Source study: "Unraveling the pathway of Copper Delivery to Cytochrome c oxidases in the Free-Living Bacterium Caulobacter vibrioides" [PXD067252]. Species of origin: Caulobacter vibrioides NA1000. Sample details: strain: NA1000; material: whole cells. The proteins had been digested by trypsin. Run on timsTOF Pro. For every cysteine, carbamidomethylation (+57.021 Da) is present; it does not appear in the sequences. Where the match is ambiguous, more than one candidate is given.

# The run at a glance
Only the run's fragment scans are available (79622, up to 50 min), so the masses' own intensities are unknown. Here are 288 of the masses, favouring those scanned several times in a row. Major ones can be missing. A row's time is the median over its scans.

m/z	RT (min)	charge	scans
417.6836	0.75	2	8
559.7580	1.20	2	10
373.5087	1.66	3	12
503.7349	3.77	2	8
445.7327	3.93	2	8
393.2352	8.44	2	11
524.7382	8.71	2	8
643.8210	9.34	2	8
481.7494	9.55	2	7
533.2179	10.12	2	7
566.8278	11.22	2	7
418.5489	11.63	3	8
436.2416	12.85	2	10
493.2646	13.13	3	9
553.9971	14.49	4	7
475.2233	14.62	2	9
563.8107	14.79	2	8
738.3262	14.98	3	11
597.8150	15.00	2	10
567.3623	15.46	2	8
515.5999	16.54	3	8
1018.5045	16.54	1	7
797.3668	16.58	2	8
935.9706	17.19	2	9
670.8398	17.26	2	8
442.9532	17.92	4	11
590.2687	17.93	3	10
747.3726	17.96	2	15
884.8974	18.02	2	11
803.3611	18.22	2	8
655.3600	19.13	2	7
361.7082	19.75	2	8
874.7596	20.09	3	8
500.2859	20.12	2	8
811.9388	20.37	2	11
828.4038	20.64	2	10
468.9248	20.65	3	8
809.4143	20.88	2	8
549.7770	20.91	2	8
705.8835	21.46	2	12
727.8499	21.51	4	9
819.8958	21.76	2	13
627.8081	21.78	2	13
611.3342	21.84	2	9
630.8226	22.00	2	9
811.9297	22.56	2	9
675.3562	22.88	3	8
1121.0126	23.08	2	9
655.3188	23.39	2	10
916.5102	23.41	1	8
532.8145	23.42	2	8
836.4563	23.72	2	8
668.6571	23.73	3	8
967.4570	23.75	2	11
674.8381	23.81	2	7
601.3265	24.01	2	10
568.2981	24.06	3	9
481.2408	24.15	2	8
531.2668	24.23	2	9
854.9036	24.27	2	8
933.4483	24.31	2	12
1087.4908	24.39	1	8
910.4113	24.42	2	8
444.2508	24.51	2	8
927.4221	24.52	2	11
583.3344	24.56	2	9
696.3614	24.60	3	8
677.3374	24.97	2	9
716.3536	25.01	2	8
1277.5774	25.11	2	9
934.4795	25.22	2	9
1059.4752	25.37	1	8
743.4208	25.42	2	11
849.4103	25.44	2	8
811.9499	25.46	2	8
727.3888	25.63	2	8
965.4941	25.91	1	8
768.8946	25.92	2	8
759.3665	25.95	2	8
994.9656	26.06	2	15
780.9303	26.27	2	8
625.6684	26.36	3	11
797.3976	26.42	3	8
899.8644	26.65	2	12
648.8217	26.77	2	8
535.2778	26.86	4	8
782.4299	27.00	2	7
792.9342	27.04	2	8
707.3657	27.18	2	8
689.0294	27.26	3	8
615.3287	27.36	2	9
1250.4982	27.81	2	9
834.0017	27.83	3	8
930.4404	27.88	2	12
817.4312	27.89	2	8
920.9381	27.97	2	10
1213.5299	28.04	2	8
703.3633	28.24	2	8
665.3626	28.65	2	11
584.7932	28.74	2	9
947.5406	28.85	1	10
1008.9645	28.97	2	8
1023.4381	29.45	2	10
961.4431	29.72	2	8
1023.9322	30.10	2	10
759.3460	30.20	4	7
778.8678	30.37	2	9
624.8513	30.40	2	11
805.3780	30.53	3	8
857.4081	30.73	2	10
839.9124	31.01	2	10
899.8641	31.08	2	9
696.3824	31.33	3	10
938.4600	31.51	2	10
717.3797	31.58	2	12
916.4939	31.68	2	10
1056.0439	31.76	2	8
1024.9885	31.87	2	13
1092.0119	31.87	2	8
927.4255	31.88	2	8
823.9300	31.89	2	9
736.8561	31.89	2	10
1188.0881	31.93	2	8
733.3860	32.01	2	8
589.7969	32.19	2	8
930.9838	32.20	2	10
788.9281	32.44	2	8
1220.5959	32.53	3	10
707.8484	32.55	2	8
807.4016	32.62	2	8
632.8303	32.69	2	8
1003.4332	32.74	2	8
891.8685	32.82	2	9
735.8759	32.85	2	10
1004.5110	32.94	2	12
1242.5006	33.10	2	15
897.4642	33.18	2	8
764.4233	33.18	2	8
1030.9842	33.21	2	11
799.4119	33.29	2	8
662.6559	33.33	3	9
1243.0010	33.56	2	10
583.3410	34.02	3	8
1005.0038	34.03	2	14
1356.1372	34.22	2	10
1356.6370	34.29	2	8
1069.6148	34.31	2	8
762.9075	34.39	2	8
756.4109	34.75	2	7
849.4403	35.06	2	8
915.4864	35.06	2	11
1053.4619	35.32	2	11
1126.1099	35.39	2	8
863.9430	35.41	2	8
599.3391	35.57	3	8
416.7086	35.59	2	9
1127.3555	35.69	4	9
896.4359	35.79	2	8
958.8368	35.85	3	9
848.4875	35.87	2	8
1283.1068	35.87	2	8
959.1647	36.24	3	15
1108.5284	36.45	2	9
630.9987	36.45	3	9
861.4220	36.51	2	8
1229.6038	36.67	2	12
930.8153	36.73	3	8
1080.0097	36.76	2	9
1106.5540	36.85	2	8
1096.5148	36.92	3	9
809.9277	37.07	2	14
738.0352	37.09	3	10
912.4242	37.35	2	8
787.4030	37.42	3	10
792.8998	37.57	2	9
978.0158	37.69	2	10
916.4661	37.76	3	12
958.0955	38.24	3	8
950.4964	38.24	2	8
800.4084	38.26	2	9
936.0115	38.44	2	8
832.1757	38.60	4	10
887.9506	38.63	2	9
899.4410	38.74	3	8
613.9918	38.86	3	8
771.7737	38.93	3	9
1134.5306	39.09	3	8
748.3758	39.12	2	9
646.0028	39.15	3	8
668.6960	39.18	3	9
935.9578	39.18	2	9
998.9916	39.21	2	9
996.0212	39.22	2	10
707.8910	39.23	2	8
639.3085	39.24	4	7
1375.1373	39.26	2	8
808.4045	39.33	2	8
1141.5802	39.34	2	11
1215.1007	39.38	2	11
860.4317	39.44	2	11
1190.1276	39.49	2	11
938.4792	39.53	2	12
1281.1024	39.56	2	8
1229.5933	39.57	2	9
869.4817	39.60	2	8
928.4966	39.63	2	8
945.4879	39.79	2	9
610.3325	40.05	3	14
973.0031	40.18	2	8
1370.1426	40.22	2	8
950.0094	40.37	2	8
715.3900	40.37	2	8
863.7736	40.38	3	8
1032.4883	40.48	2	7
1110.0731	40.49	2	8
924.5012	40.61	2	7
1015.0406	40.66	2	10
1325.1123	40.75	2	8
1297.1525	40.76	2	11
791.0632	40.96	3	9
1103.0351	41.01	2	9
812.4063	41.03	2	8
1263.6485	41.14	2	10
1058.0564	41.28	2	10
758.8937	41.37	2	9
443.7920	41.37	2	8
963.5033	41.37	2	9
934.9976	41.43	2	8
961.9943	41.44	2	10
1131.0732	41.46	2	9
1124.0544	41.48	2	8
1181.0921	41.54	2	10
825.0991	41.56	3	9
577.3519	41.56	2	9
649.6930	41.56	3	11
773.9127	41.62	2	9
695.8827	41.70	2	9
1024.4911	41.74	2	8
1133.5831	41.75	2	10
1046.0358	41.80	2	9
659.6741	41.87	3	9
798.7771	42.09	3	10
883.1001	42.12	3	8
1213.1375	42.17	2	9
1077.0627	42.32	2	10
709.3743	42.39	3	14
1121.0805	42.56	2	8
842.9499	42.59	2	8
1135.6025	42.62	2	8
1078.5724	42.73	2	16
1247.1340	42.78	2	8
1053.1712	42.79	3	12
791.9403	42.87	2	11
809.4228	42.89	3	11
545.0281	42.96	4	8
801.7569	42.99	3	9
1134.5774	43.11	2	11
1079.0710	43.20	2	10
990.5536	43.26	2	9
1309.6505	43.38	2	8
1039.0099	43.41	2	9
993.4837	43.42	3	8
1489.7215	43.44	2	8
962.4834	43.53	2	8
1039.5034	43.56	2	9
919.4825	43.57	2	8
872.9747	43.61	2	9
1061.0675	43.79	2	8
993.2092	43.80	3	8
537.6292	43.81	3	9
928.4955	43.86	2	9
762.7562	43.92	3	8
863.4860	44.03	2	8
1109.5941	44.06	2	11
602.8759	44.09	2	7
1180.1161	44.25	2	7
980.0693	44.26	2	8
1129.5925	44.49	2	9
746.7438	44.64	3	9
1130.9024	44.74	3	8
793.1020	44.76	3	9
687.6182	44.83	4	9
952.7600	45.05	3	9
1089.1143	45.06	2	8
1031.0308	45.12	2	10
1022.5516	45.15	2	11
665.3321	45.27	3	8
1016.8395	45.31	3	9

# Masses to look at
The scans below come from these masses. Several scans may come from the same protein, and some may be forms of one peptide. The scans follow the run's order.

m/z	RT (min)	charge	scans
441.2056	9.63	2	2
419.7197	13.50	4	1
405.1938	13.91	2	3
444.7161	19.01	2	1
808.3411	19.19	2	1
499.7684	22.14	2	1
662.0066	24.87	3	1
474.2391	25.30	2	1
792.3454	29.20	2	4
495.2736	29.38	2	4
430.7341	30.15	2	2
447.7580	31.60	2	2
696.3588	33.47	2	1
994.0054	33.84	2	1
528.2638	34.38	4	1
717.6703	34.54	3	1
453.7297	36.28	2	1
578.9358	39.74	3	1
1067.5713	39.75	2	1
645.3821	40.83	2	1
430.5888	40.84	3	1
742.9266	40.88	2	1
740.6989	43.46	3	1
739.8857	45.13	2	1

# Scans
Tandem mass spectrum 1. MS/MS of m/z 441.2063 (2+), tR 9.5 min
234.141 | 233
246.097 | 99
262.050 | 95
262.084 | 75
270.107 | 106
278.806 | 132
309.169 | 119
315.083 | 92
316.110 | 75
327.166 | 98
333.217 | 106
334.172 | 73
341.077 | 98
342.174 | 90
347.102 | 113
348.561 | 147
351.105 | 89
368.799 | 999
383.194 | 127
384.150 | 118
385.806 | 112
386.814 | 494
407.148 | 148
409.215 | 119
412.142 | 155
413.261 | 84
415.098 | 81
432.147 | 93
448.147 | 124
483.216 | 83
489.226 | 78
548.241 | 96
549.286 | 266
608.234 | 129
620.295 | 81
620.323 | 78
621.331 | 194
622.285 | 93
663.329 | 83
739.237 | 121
Fragment assignments:
ion	m/z
y2	234.14
y5	549.29
y6	620.32
b2	262.08
b4	448.15
b4-CH4SO	384.15
Possible peptides:
- M(ox)NADTVSK | 99%
Protein: Cytidine deaminase (CCNA_03107, A0A0H3CBF2)

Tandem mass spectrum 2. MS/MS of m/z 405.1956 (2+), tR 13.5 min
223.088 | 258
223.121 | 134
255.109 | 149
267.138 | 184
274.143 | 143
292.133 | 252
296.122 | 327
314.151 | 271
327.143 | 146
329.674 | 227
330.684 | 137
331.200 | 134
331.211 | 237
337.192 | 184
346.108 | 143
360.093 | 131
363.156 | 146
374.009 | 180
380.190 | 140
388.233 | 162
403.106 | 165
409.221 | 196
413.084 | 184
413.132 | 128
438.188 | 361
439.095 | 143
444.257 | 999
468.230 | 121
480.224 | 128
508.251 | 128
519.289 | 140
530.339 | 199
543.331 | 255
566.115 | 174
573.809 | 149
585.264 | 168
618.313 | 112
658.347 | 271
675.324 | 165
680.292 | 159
Fragment assignments: nothing assigned
Possible peptides: unidentified

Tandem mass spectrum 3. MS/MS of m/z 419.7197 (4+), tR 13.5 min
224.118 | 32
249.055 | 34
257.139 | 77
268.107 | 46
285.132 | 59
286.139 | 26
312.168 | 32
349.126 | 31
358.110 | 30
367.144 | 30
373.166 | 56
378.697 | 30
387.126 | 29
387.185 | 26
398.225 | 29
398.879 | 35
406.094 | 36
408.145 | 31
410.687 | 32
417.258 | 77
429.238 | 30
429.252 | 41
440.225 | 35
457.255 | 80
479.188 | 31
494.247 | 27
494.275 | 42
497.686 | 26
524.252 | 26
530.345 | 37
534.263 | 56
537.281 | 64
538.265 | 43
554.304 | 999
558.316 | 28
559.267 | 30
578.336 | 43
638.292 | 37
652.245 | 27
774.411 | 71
Fragment assignments: nothing assigned
Possible peptides: unknown

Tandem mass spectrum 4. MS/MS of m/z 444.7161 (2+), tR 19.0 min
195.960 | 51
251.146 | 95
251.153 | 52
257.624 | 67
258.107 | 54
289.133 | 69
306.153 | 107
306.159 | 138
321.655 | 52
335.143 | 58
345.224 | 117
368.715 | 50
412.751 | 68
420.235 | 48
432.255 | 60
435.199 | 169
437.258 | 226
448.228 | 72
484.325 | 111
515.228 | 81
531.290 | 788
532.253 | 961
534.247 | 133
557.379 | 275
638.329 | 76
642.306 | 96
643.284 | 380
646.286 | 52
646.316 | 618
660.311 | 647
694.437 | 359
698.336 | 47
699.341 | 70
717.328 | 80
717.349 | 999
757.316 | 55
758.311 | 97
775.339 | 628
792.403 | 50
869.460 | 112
Fragment assignments:
ion	m/z
y2	306.16
y3	435.20
y4	532.25
y5	660.31
y6	775.34
y2-NH3	289.13
y4-NH3	515.23
y4-H2O++	257.62
y5-H2O	642.31
y5-NH3	643.28
y5-H2O++	321.66
y6-NH3	758.31
Possible peptides:
- LDQPEMR | 99%
Protein: Peptidase, M14 family (CCNA_00313, A0A0H3C5L8)
Probably mixed in: GIADGEVAR, charge 2, m/z 444.23; its peaks: y3 345.22, y5 531.29, y6 646.32, y7 717.35

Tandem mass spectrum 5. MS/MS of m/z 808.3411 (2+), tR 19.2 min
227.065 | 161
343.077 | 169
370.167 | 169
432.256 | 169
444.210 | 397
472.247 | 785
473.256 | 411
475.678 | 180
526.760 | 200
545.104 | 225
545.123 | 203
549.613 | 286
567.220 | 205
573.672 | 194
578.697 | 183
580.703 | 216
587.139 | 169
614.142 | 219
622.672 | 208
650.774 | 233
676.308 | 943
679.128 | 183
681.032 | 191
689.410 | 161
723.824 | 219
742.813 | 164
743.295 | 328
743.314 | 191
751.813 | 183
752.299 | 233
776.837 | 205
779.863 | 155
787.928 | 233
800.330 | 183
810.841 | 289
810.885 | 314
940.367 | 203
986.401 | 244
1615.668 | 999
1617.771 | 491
Fragment assignments:
ion	m/z
y4	472.25
y6	676.31
y8	986.40
y13++	751.81
b4	444.21
b8	940.37
y13-NH3++	743.30
precursor	1615.67
Possible peptides:
- IQDSGEM(ox)YGM(ox)PEAR | 90%
Protein: Zn-dependent hydrolase, glyoxalase II family (CCNA_01241, A0A0H3C7G9)

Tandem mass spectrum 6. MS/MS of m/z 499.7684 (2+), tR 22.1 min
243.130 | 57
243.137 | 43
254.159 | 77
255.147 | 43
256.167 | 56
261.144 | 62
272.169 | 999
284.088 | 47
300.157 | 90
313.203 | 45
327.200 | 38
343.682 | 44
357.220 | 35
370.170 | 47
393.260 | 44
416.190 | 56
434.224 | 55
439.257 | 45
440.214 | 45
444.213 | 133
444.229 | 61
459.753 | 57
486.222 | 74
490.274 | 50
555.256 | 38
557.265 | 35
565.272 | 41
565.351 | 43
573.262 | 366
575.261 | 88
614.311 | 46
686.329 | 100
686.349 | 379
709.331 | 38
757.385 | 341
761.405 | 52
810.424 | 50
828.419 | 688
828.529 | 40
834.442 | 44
Fragment assignments:
ion	m/z
y2	272.17
y4	444.21
y5	573.26
y6	686.35
y6++	343.68
y7	757.39
y8	828.42
y2-H2O	254.16
y2-NH3	255.15
y3-NH3	370.17
y5-H2O	555.26
y8-H2O	810.42
internal-AAL	256.17
internal-LEG	300.16
Possible peptides:
- AVAALEGDPR | 99%
Protein: Uncharacterized protein (CCNA_00728, A0A0H3C6F9)

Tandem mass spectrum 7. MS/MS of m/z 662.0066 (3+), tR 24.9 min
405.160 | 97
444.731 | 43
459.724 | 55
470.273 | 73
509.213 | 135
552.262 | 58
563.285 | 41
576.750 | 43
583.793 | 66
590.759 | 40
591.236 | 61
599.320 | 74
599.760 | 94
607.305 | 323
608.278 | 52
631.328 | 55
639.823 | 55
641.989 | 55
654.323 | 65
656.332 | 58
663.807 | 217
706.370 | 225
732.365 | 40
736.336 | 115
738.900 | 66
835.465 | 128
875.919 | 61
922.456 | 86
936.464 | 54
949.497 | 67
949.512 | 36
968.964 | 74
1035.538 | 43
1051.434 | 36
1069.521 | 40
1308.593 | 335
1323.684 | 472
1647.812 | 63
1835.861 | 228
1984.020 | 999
Fragment assignments:
ion	m/z
y5	607.31
y6	706.37
y8	949.50
b5	509.21
b6	608.28
b7	736.34
b9	936.46
b10	1035.54
b12++	639.82
b9-H2O++	459.72
precursor-NH3+++	656.33
precursor	1984.02
Possible peptides:
- ANEGHVQISVDKVTTETR | 90%
Protein: Peptidase, M14 family (CCNA_00313, A0A0H3C5L8)

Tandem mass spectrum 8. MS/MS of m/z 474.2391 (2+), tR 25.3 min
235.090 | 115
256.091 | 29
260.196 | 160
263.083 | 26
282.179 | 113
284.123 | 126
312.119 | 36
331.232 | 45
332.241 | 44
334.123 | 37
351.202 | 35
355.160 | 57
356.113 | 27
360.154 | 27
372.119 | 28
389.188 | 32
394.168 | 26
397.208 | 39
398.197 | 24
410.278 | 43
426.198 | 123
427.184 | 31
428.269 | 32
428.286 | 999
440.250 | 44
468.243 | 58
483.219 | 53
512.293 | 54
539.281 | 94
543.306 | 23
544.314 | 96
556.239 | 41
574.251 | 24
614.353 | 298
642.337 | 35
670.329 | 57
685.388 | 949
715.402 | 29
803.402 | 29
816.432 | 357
Fragment assignments:
ion	m/z
y2	260.20
y3	331.23
y4	428.29
y5	543.31
y6	614.35
y7	685.39
y8	816.43
b3	334.12
y4-H2O	410.28
a2	235.09
internal-PAL	282.18
internal-ADP	284.12
internal-AADP	355.16
internal-DPAL	397.21
Possible peptides:
- MMAADPALK | 99%
Protein: Peptidase, M14 family (CCNA_00313, A0A0H3C5L8)

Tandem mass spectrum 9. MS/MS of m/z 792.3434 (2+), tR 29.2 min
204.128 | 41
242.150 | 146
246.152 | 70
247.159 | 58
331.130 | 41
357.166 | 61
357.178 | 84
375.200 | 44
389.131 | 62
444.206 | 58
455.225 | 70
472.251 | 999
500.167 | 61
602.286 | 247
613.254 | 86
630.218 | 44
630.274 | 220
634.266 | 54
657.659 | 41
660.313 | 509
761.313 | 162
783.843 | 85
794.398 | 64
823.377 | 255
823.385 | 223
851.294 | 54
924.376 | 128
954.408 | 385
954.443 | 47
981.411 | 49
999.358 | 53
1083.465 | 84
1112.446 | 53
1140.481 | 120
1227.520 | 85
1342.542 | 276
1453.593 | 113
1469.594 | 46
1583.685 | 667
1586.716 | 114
Relative to scan 5, this peptide measures about 32.00 Da lighter. The peaks in common include that scan's b4 and y4. Shifted by that mass: that scan's y8 to 954.41.
Fragment assignments:
ion	m/z
y2	246.15
y3	375.20
y4	472.25
y6	660.31
y7	823.38
y8	954.41
y9	1083.47
y10	1140.48
y11	1227.52
y12	1342.54
b2	242.15
b3	357.18
b4	444.21
b6	630.27
b7	761.31
b8	924.38
b9	981.41
b10	1112.45
y4-NH3	455.23
b6-NH3	613.25
precursor	1583.69
internal-DSGE	389.13
Possible peptides:
- IQDSGEMYGMPEAR | 99%
Protein: Zn-dependent hydrolase, glyoxalase II family (CCNA_01241, A0A0H3C7G9)

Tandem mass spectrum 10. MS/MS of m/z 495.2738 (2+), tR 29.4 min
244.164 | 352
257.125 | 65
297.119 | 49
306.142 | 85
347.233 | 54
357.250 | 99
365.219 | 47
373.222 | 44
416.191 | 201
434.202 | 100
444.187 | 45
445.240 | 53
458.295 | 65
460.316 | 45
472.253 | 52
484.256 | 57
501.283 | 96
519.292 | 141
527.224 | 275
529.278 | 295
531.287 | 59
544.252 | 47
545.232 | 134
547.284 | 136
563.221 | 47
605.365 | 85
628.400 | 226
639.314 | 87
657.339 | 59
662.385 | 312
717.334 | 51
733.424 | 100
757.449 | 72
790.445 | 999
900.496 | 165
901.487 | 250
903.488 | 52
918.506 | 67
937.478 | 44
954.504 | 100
Fragment assignments:
ion	m/z
y2	244.16
y3	357.25
y4	458.30
y5	605.37
y6	662.39
y7	733.42
y8	790.45
y9	918.51
b3	257.13
y9-H2O	900.50
y9-NH3	901.49
internal-GFT	306.14
Possible peptides:
- AQGAGFTIPK | 99%
Protein: Zn-dependent hydrolase, glyoxalase II family (CCNA_01241, A0A0H3C7G9)

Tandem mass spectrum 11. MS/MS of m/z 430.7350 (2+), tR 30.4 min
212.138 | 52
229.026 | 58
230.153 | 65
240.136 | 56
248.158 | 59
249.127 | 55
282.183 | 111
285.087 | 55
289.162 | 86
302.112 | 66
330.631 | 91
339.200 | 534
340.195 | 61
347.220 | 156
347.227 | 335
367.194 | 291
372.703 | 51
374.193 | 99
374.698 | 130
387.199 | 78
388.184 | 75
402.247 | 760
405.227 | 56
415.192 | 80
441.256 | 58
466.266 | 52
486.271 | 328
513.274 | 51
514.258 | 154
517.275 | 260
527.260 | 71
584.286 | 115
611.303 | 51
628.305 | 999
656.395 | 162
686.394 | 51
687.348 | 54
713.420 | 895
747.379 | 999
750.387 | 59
Fragment assignments: nothing assigned
Possible peptides: no reliable match

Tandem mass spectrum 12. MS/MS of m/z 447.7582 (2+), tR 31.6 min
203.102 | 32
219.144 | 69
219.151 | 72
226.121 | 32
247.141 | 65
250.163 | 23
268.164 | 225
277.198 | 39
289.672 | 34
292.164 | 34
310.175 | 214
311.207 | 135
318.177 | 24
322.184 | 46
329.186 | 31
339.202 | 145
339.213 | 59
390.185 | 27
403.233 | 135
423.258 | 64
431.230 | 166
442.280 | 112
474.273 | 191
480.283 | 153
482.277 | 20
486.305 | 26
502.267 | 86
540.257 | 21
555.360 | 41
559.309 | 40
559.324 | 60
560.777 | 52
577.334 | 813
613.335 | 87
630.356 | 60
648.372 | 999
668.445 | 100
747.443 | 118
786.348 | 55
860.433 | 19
Fragment assignments:
ion	m/z
y2	310.18
y3	423.26
y4	480.28
y5	577.33
y6	648.37
y7	747.44
b2	247.14
b3	318.18
y2-H2O	292.16
a2	219.15
internal-VAP	268.16
internal-APGL	339.20
internal-PGLY	431.23
Possible peptides:
- FVAPGLYK | 99%
Protein: Sec-independent protein translocase protein TatC (tatC, A0A0H3CB23)

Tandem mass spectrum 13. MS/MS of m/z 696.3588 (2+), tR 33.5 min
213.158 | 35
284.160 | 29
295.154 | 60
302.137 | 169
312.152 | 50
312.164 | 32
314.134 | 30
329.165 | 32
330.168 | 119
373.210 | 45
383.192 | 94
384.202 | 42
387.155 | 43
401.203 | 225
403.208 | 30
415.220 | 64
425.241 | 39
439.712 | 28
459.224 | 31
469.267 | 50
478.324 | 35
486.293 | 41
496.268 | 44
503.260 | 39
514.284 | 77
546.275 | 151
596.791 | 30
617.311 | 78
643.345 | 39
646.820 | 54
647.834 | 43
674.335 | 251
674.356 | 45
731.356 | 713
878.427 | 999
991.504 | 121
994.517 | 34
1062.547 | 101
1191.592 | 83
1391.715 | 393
Fragment assignments:
ion	m/z
y4	546.28
y5	617.31
y6	674.34
y7	731.36
y8	878.43
y8++	439.71
y9	991.50
y10	1062.55
y11	1191.59
y12++	646.82
b3	330.17
b4	401.20
b5	514.28
y2-NH3	295.15
b3-H2O	312.15
b4-H2O	383.19
b6-H2O	643.35
a5	486.29
internal-TEA	302.14
internal-TEAL	415.22
Possible peptides:
- VTEALFGGASFHR | 99%
Protein: Acyl-CoA dehydrogenase, short-chain specific (CCNA_02129, A0A0H3C889)

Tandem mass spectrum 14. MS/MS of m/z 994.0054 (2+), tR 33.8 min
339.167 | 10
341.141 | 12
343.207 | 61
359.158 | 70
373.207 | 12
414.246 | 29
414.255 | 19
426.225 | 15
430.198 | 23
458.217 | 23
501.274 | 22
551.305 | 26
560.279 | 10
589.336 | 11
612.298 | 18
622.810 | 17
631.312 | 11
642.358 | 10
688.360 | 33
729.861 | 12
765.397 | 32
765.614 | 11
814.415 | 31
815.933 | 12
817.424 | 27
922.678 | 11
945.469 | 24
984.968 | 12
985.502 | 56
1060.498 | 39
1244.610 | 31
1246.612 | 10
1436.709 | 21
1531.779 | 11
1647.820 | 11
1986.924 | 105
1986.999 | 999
Fragment assignments:
ion	m/z
y3	343.21
y4	414.25
y5	551.31
y6	688.36
y9	945.47
y10	1060.50
y12	1244.61
y12++	622.81
y15++	765.40
b4	359.16
b5	458.22
b9	814.42
b15	1436.71
b4-H2O	341.14
b7-H2O	612.30
precursor-NH3++	985.50
precursor	1987.00
Possible peptides:
- TGEAVATLAIDEGAHHAPAR | 99%
Protein: Acyl-CoA dehydrogenase, short-chain specific (CCNA_02129, A0A0H3C889)

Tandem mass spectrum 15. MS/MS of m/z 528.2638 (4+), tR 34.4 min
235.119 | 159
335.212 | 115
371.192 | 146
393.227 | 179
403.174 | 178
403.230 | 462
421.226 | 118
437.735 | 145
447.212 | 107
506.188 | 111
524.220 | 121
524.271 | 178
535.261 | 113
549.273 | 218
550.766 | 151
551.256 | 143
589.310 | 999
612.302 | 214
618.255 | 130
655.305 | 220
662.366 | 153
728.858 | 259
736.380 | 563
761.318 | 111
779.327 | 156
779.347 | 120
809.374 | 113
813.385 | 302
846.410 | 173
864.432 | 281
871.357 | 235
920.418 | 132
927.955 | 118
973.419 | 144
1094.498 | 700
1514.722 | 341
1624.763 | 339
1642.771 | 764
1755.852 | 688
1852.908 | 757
Fragment assignments:
ion	m/z
y3	403.23
y4	589.31
y5	736.38
y6	864.43
y8	1094.50
y11++	728.86
y13	1642.77
y14	1755.85
y15	1852.91
y13-H2O	1624.76
y13-NH3++	813.39
internal-PH	235.12
internal-DDQF	506.19
Possible peptides:
- TGVPIEGPHKDDQFWIDR | 99%
Protein: Zn-dependent hydrolase, glyoxalase II family (CCNA_01241, A0A0H3C7G9)

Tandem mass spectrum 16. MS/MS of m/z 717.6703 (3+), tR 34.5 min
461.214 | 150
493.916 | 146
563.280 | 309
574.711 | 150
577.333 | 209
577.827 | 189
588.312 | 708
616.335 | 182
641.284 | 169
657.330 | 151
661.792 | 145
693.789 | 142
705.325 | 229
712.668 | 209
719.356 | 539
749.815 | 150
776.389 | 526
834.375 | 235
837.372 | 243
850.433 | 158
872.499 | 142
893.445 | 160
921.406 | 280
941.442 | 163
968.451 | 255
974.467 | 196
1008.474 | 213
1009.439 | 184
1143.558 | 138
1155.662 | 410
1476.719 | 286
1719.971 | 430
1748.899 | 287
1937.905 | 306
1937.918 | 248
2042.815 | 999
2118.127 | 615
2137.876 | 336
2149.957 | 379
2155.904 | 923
Fragment assignments: nothing assigned
Possible peptides: no peptide assigned

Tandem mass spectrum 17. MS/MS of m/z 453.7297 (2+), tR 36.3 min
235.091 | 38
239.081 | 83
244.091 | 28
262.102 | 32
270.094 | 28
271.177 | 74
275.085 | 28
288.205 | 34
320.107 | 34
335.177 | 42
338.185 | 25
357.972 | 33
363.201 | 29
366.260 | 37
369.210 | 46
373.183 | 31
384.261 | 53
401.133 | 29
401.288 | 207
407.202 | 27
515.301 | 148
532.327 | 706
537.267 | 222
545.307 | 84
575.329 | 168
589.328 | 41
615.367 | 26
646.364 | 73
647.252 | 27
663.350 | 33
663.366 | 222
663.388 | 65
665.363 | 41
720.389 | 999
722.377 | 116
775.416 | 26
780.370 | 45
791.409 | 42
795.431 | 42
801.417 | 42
Fragment assignments:
ion	m/z
y2	288.21
y3	401.29
y4	532.33
y5	663.37
y6	720.39
b3	244.09
y2-NH3	271.18
y3-NH3	384.26
y4-NH3	515.30
Possible peptides:
- DAGMMLLR | 99%
Protein: Peptidase, M14 family (CCNA_00313, A0A0H3C5L8)

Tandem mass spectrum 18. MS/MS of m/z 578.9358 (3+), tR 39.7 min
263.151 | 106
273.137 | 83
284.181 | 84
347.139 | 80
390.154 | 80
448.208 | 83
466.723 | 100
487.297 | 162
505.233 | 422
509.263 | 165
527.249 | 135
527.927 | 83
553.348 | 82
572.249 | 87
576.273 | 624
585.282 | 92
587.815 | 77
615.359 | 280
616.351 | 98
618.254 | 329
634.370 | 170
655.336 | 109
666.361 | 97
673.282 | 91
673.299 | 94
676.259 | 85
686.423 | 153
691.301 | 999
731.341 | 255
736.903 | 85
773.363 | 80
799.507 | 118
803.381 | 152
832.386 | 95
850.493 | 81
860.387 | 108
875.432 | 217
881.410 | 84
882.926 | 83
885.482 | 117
Fragment assignments:
ion	m/z
y4	448.21
y5	505.23
y6	576.27
y7	691.30
y9	875.43
b3	347.14
b6	618.25
b7	731.34
b8	860.39
y7-H2O	673.28
a8	832.39
Possible peptides:
- SCVEAALEALDAGADSR | 99%
Protein: Acyl-CoA dehydrogenase, short-chain specific (CCNA_02129, A0A0H3C889)

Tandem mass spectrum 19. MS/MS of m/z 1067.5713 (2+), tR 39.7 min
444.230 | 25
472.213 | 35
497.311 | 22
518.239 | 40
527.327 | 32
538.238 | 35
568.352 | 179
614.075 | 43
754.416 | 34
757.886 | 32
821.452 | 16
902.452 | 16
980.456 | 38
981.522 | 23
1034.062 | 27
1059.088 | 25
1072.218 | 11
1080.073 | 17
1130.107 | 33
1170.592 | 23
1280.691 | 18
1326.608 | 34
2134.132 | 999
Fragment assignments:
ion	m/z
y4	497.31
y5	568.35
b9	754.42
precursor	2134.13
Possible peptides:
- LGGDVAGALTLWPEGEAPPKR | 60%
Protein: Toxin protein module HipA (CCNA_00482, A0A0H3C5Z1), if the peptide is right

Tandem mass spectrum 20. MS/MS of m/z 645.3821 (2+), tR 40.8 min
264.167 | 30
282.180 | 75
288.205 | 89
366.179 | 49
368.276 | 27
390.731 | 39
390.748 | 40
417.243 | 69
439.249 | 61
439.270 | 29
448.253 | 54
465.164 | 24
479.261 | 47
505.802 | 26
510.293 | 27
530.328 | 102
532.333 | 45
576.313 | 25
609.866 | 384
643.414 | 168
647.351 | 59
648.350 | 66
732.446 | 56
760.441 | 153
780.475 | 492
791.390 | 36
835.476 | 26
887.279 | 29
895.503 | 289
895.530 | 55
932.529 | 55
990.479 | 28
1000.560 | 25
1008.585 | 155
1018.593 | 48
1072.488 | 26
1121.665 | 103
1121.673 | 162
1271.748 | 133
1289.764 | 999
Fragment assignments:
ion	m/z
y2	288.21
y3	417.24
y4	530.33
y5	643.41
y6	780.48
y6++	390.75
y7	895.50
y7++	448.25
y8	1008.59
y9	1121.67
y10++	609.87
b3	282.18
b5	510.29
b6	647.35
b7	760.44
y7-H2O++	439.25
b3-H2O	264.17
a7	732.45
precursor	1289.76
internal-LDH	366.18
internal-LLDH	479.26
internal-PLLDH	576.31
Possible peptides:
- APLLDHLIELR | 99%
Protein: Sec-independent protein translocase protein TatC (tatC, A0A0H3CB23)

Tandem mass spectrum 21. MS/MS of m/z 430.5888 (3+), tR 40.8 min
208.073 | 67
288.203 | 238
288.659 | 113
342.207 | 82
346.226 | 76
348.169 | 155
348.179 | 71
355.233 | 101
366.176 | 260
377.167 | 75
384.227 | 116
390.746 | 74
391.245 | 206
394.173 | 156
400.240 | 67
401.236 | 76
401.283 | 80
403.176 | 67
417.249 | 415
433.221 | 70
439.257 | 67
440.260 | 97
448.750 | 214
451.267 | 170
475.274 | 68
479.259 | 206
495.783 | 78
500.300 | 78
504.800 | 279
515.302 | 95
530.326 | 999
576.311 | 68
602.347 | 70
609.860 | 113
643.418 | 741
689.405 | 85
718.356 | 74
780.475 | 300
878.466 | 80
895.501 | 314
Same neutral mass as scan 20, in a different charge state and at about the same time. The peaks in common include that scan's y2, y3, y4, y5, y6, y6++, y7 and y10++.
Fragment assignments:
ion	m/z
y2	288.20
y3	417.25
y4	530.33
y5	643.42
y6	780.48
y6++	390.75
y7	895.50
y8++	504.80
y10++	609.86
y7-NH3	878.47
y8-H2O++	495.78
internal-LDH	366.18
internal-PLLD	439.26
internal-LLDH	479.26
internal-PLLDH	576.31
Possible peptides:
- APLLDHLIELR | 99%
Protein: Sec-independent protein translocase protein TatC (tatC, A0A0H3CB23)

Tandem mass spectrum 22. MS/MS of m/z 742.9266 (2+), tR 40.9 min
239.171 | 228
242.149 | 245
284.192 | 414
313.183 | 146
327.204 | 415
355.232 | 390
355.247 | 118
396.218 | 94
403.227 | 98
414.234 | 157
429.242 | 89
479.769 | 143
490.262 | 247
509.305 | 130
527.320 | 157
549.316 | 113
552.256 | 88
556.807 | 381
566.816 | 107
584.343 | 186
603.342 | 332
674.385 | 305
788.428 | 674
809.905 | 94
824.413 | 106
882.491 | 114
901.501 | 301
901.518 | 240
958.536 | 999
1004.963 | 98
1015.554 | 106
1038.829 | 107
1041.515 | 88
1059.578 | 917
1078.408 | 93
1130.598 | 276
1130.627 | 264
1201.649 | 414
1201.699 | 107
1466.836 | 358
Fragment assignments:
ion	m/z
y3	403.23
y4	490.26
y5	603.34
y6	674.39
y7	788.43
y8	901.52
y9	958.54
y9++	479.77
y10	1059.58
y11	1130.63
y12	1201.65
b3	284.19
b4	355.23
b6	527.32
b7	584.34
b10	882.49
y11-H2O++	556.81
b6-H2O	509.31
internal-ALAA	327.20
Possible peptides:
- VALAATGLNALSDIR | 99%
Protein: DNA polymerase III epsilon-like protein (CCNA_01591, A0A0H3C7T5)

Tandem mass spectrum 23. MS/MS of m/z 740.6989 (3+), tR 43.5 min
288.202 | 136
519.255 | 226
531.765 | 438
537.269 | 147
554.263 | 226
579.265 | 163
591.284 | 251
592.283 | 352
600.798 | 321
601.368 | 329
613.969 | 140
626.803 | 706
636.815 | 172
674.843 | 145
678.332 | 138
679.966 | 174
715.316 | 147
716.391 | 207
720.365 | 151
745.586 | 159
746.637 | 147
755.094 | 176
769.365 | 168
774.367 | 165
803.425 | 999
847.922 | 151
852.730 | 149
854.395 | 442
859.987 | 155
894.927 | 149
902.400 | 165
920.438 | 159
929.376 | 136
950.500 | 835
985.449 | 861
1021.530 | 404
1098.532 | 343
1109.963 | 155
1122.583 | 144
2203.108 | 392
Fragment assignments:
ion	m/z
y2	288.20
y5	601.37
y6	716.39
y7	803.43
y8	950.50
y9	1021.53
y10	1122.58
b8	854.40
b9	985.45
b10	1098.53
y12-H2O++	674.84
b11-H2O++	591.28
b12-H2O++	626.80
Possible peptides:
- DRPASTPEMLTAFSDEALLR | 90%
Protein: 3-carboxy-cis,cis-muconate cycloisomerase (CCNA_02493, A0A0H3CC92)

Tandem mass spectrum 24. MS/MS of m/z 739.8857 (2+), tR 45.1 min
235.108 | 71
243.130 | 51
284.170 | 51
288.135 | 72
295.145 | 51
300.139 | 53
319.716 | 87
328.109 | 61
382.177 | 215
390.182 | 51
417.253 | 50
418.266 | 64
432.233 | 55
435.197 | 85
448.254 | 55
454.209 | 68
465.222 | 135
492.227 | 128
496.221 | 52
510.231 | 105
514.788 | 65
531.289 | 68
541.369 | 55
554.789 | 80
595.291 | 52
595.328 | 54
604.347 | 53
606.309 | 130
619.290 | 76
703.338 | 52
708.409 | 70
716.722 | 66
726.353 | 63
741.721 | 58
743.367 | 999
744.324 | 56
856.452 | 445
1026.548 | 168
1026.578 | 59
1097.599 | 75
Fragment assignments:
ion	m/z
y4	531.29
y6	743.37
y7	856.45
y9	1026.55
y10	1097.60
b2	235.11
b3	382.18
b5	510.23
b4-H2O	435.20
b5-H2O	492.23
internal-FF	295.15
Possible peptides:
- SFFAGLLPDDLQR | 99%
Protein: Toxin protein module HipA (CCNA_00482, A0A0H3C5Z1)

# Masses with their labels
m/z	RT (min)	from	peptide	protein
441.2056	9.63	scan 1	M(ox)NADTVSK	Cytidine deaminase (A0A0H3CBF2)
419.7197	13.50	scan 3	unassigned	-
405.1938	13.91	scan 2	unassigned	-
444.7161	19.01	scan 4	LDQPEMR	Peptidase, M14 family (A0A0H3C5L8)
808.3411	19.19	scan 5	IQDSGEM(ox)YGM(ox)PEAR	Zn-dependent hydrolase, glyoxalase II family (A0A0H3C7G9)
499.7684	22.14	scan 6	AVAALEGDPR	Uncharacterized protein (A0A0H3C6F9)
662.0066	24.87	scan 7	ANEGHVQISVDKVTTETR	Peptidase, M14 family (A0A0H3C5L8)
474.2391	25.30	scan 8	MMAADPALK	Peptidase, M14 family (A0A0H3C5L8)
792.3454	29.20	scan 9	IQDSGEMYGMPEAR	Zn-dependent hydrolase, glyoxalase II family (A0A0H3C7G9)
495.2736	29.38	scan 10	AQGAGFTIPK	Zn-dependent hydrolase, glyoxalase II family (A0A0H3C7G9)
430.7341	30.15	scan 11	unassigned	-
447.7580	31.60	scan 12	FVAPGLYK	tatC
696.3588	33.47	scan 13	VTEALFGGASFHR	Acyl-CoA dehydrogenase, short-chain specific (A0A0H3C889)
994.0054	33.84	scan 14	TGEAVATLAIDEGAHHAPAR	Acyl-CoA dehydrogenase, short-chain specific (A0A0H3C889)
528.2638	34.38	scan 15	TGVPIEGPHKDDQFWIDR	Zn-dependent hydrolase, glyoxalase II family (A0A0H3C7G9)
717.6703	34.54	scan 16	unassigned	-
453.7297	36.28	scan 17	DAGMMLLR	Peptidase, M14 family (A0A0H3C5L8)
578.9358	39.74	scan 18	SCVEAALEALDAGADSR	Acyl-CoA dehydrogenase, short-chain specific (A0A0H3C889)
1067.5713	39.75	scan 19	LGGDVAGALTLWPEGEAPPKR (uncertain)	Toxin protein module HipA (A0A0H3C5Z1), if the peptide is right
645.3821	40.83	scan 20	APLLDHLIELR	tatC
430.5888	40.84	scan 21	APLLDHLIELR	tatC
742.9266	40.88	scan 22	VALAATGLNALSDIR	DNA polymerase III epsilon-like protein (A0A0H3C7T5)
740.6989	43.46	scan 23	DRPASTPEMLTAFSDEALLR	3-carboxy-cis,cis-muconate cycloisomerase (A0A0H3CC92)
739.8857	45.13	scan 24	SFFAGLLPDDLQR	Toxin protein module HipA (A0A0H3C5Z1)

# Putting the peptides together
- Scans 4, 7, 8 and 17: 4 peptides of Peptidase, M14 family (CCNA_00313, A0A0H3C5L8). These scans cover residues 136-143, 205-211, 477-494 and 555-563 of its 609 residues.
- Scans 5, 9, 10 and 15: 3 peptides of Zn-dependent hydrolase, glyoxalase II family (CCNA_01241, A0A0H3C7G9). These scans cover residues 78-109 and 224-233 of its 238 residues.
- Scans 12, 20 and 21: 2 peptides of Sec-independent protein translocase protein TatC (tatC, A0A0H3CB23). These scans cover residues 18-28 and 136-143 of its 300 residues.
- Scans 13, 14 and 18: 3 peptides of Acyl-CoA dehydrogenase, short-chain specific (CCNA_02129, A0A0H3C889). These scans cover residues 117-136, 295-311 and 356-368 of its 377 residues.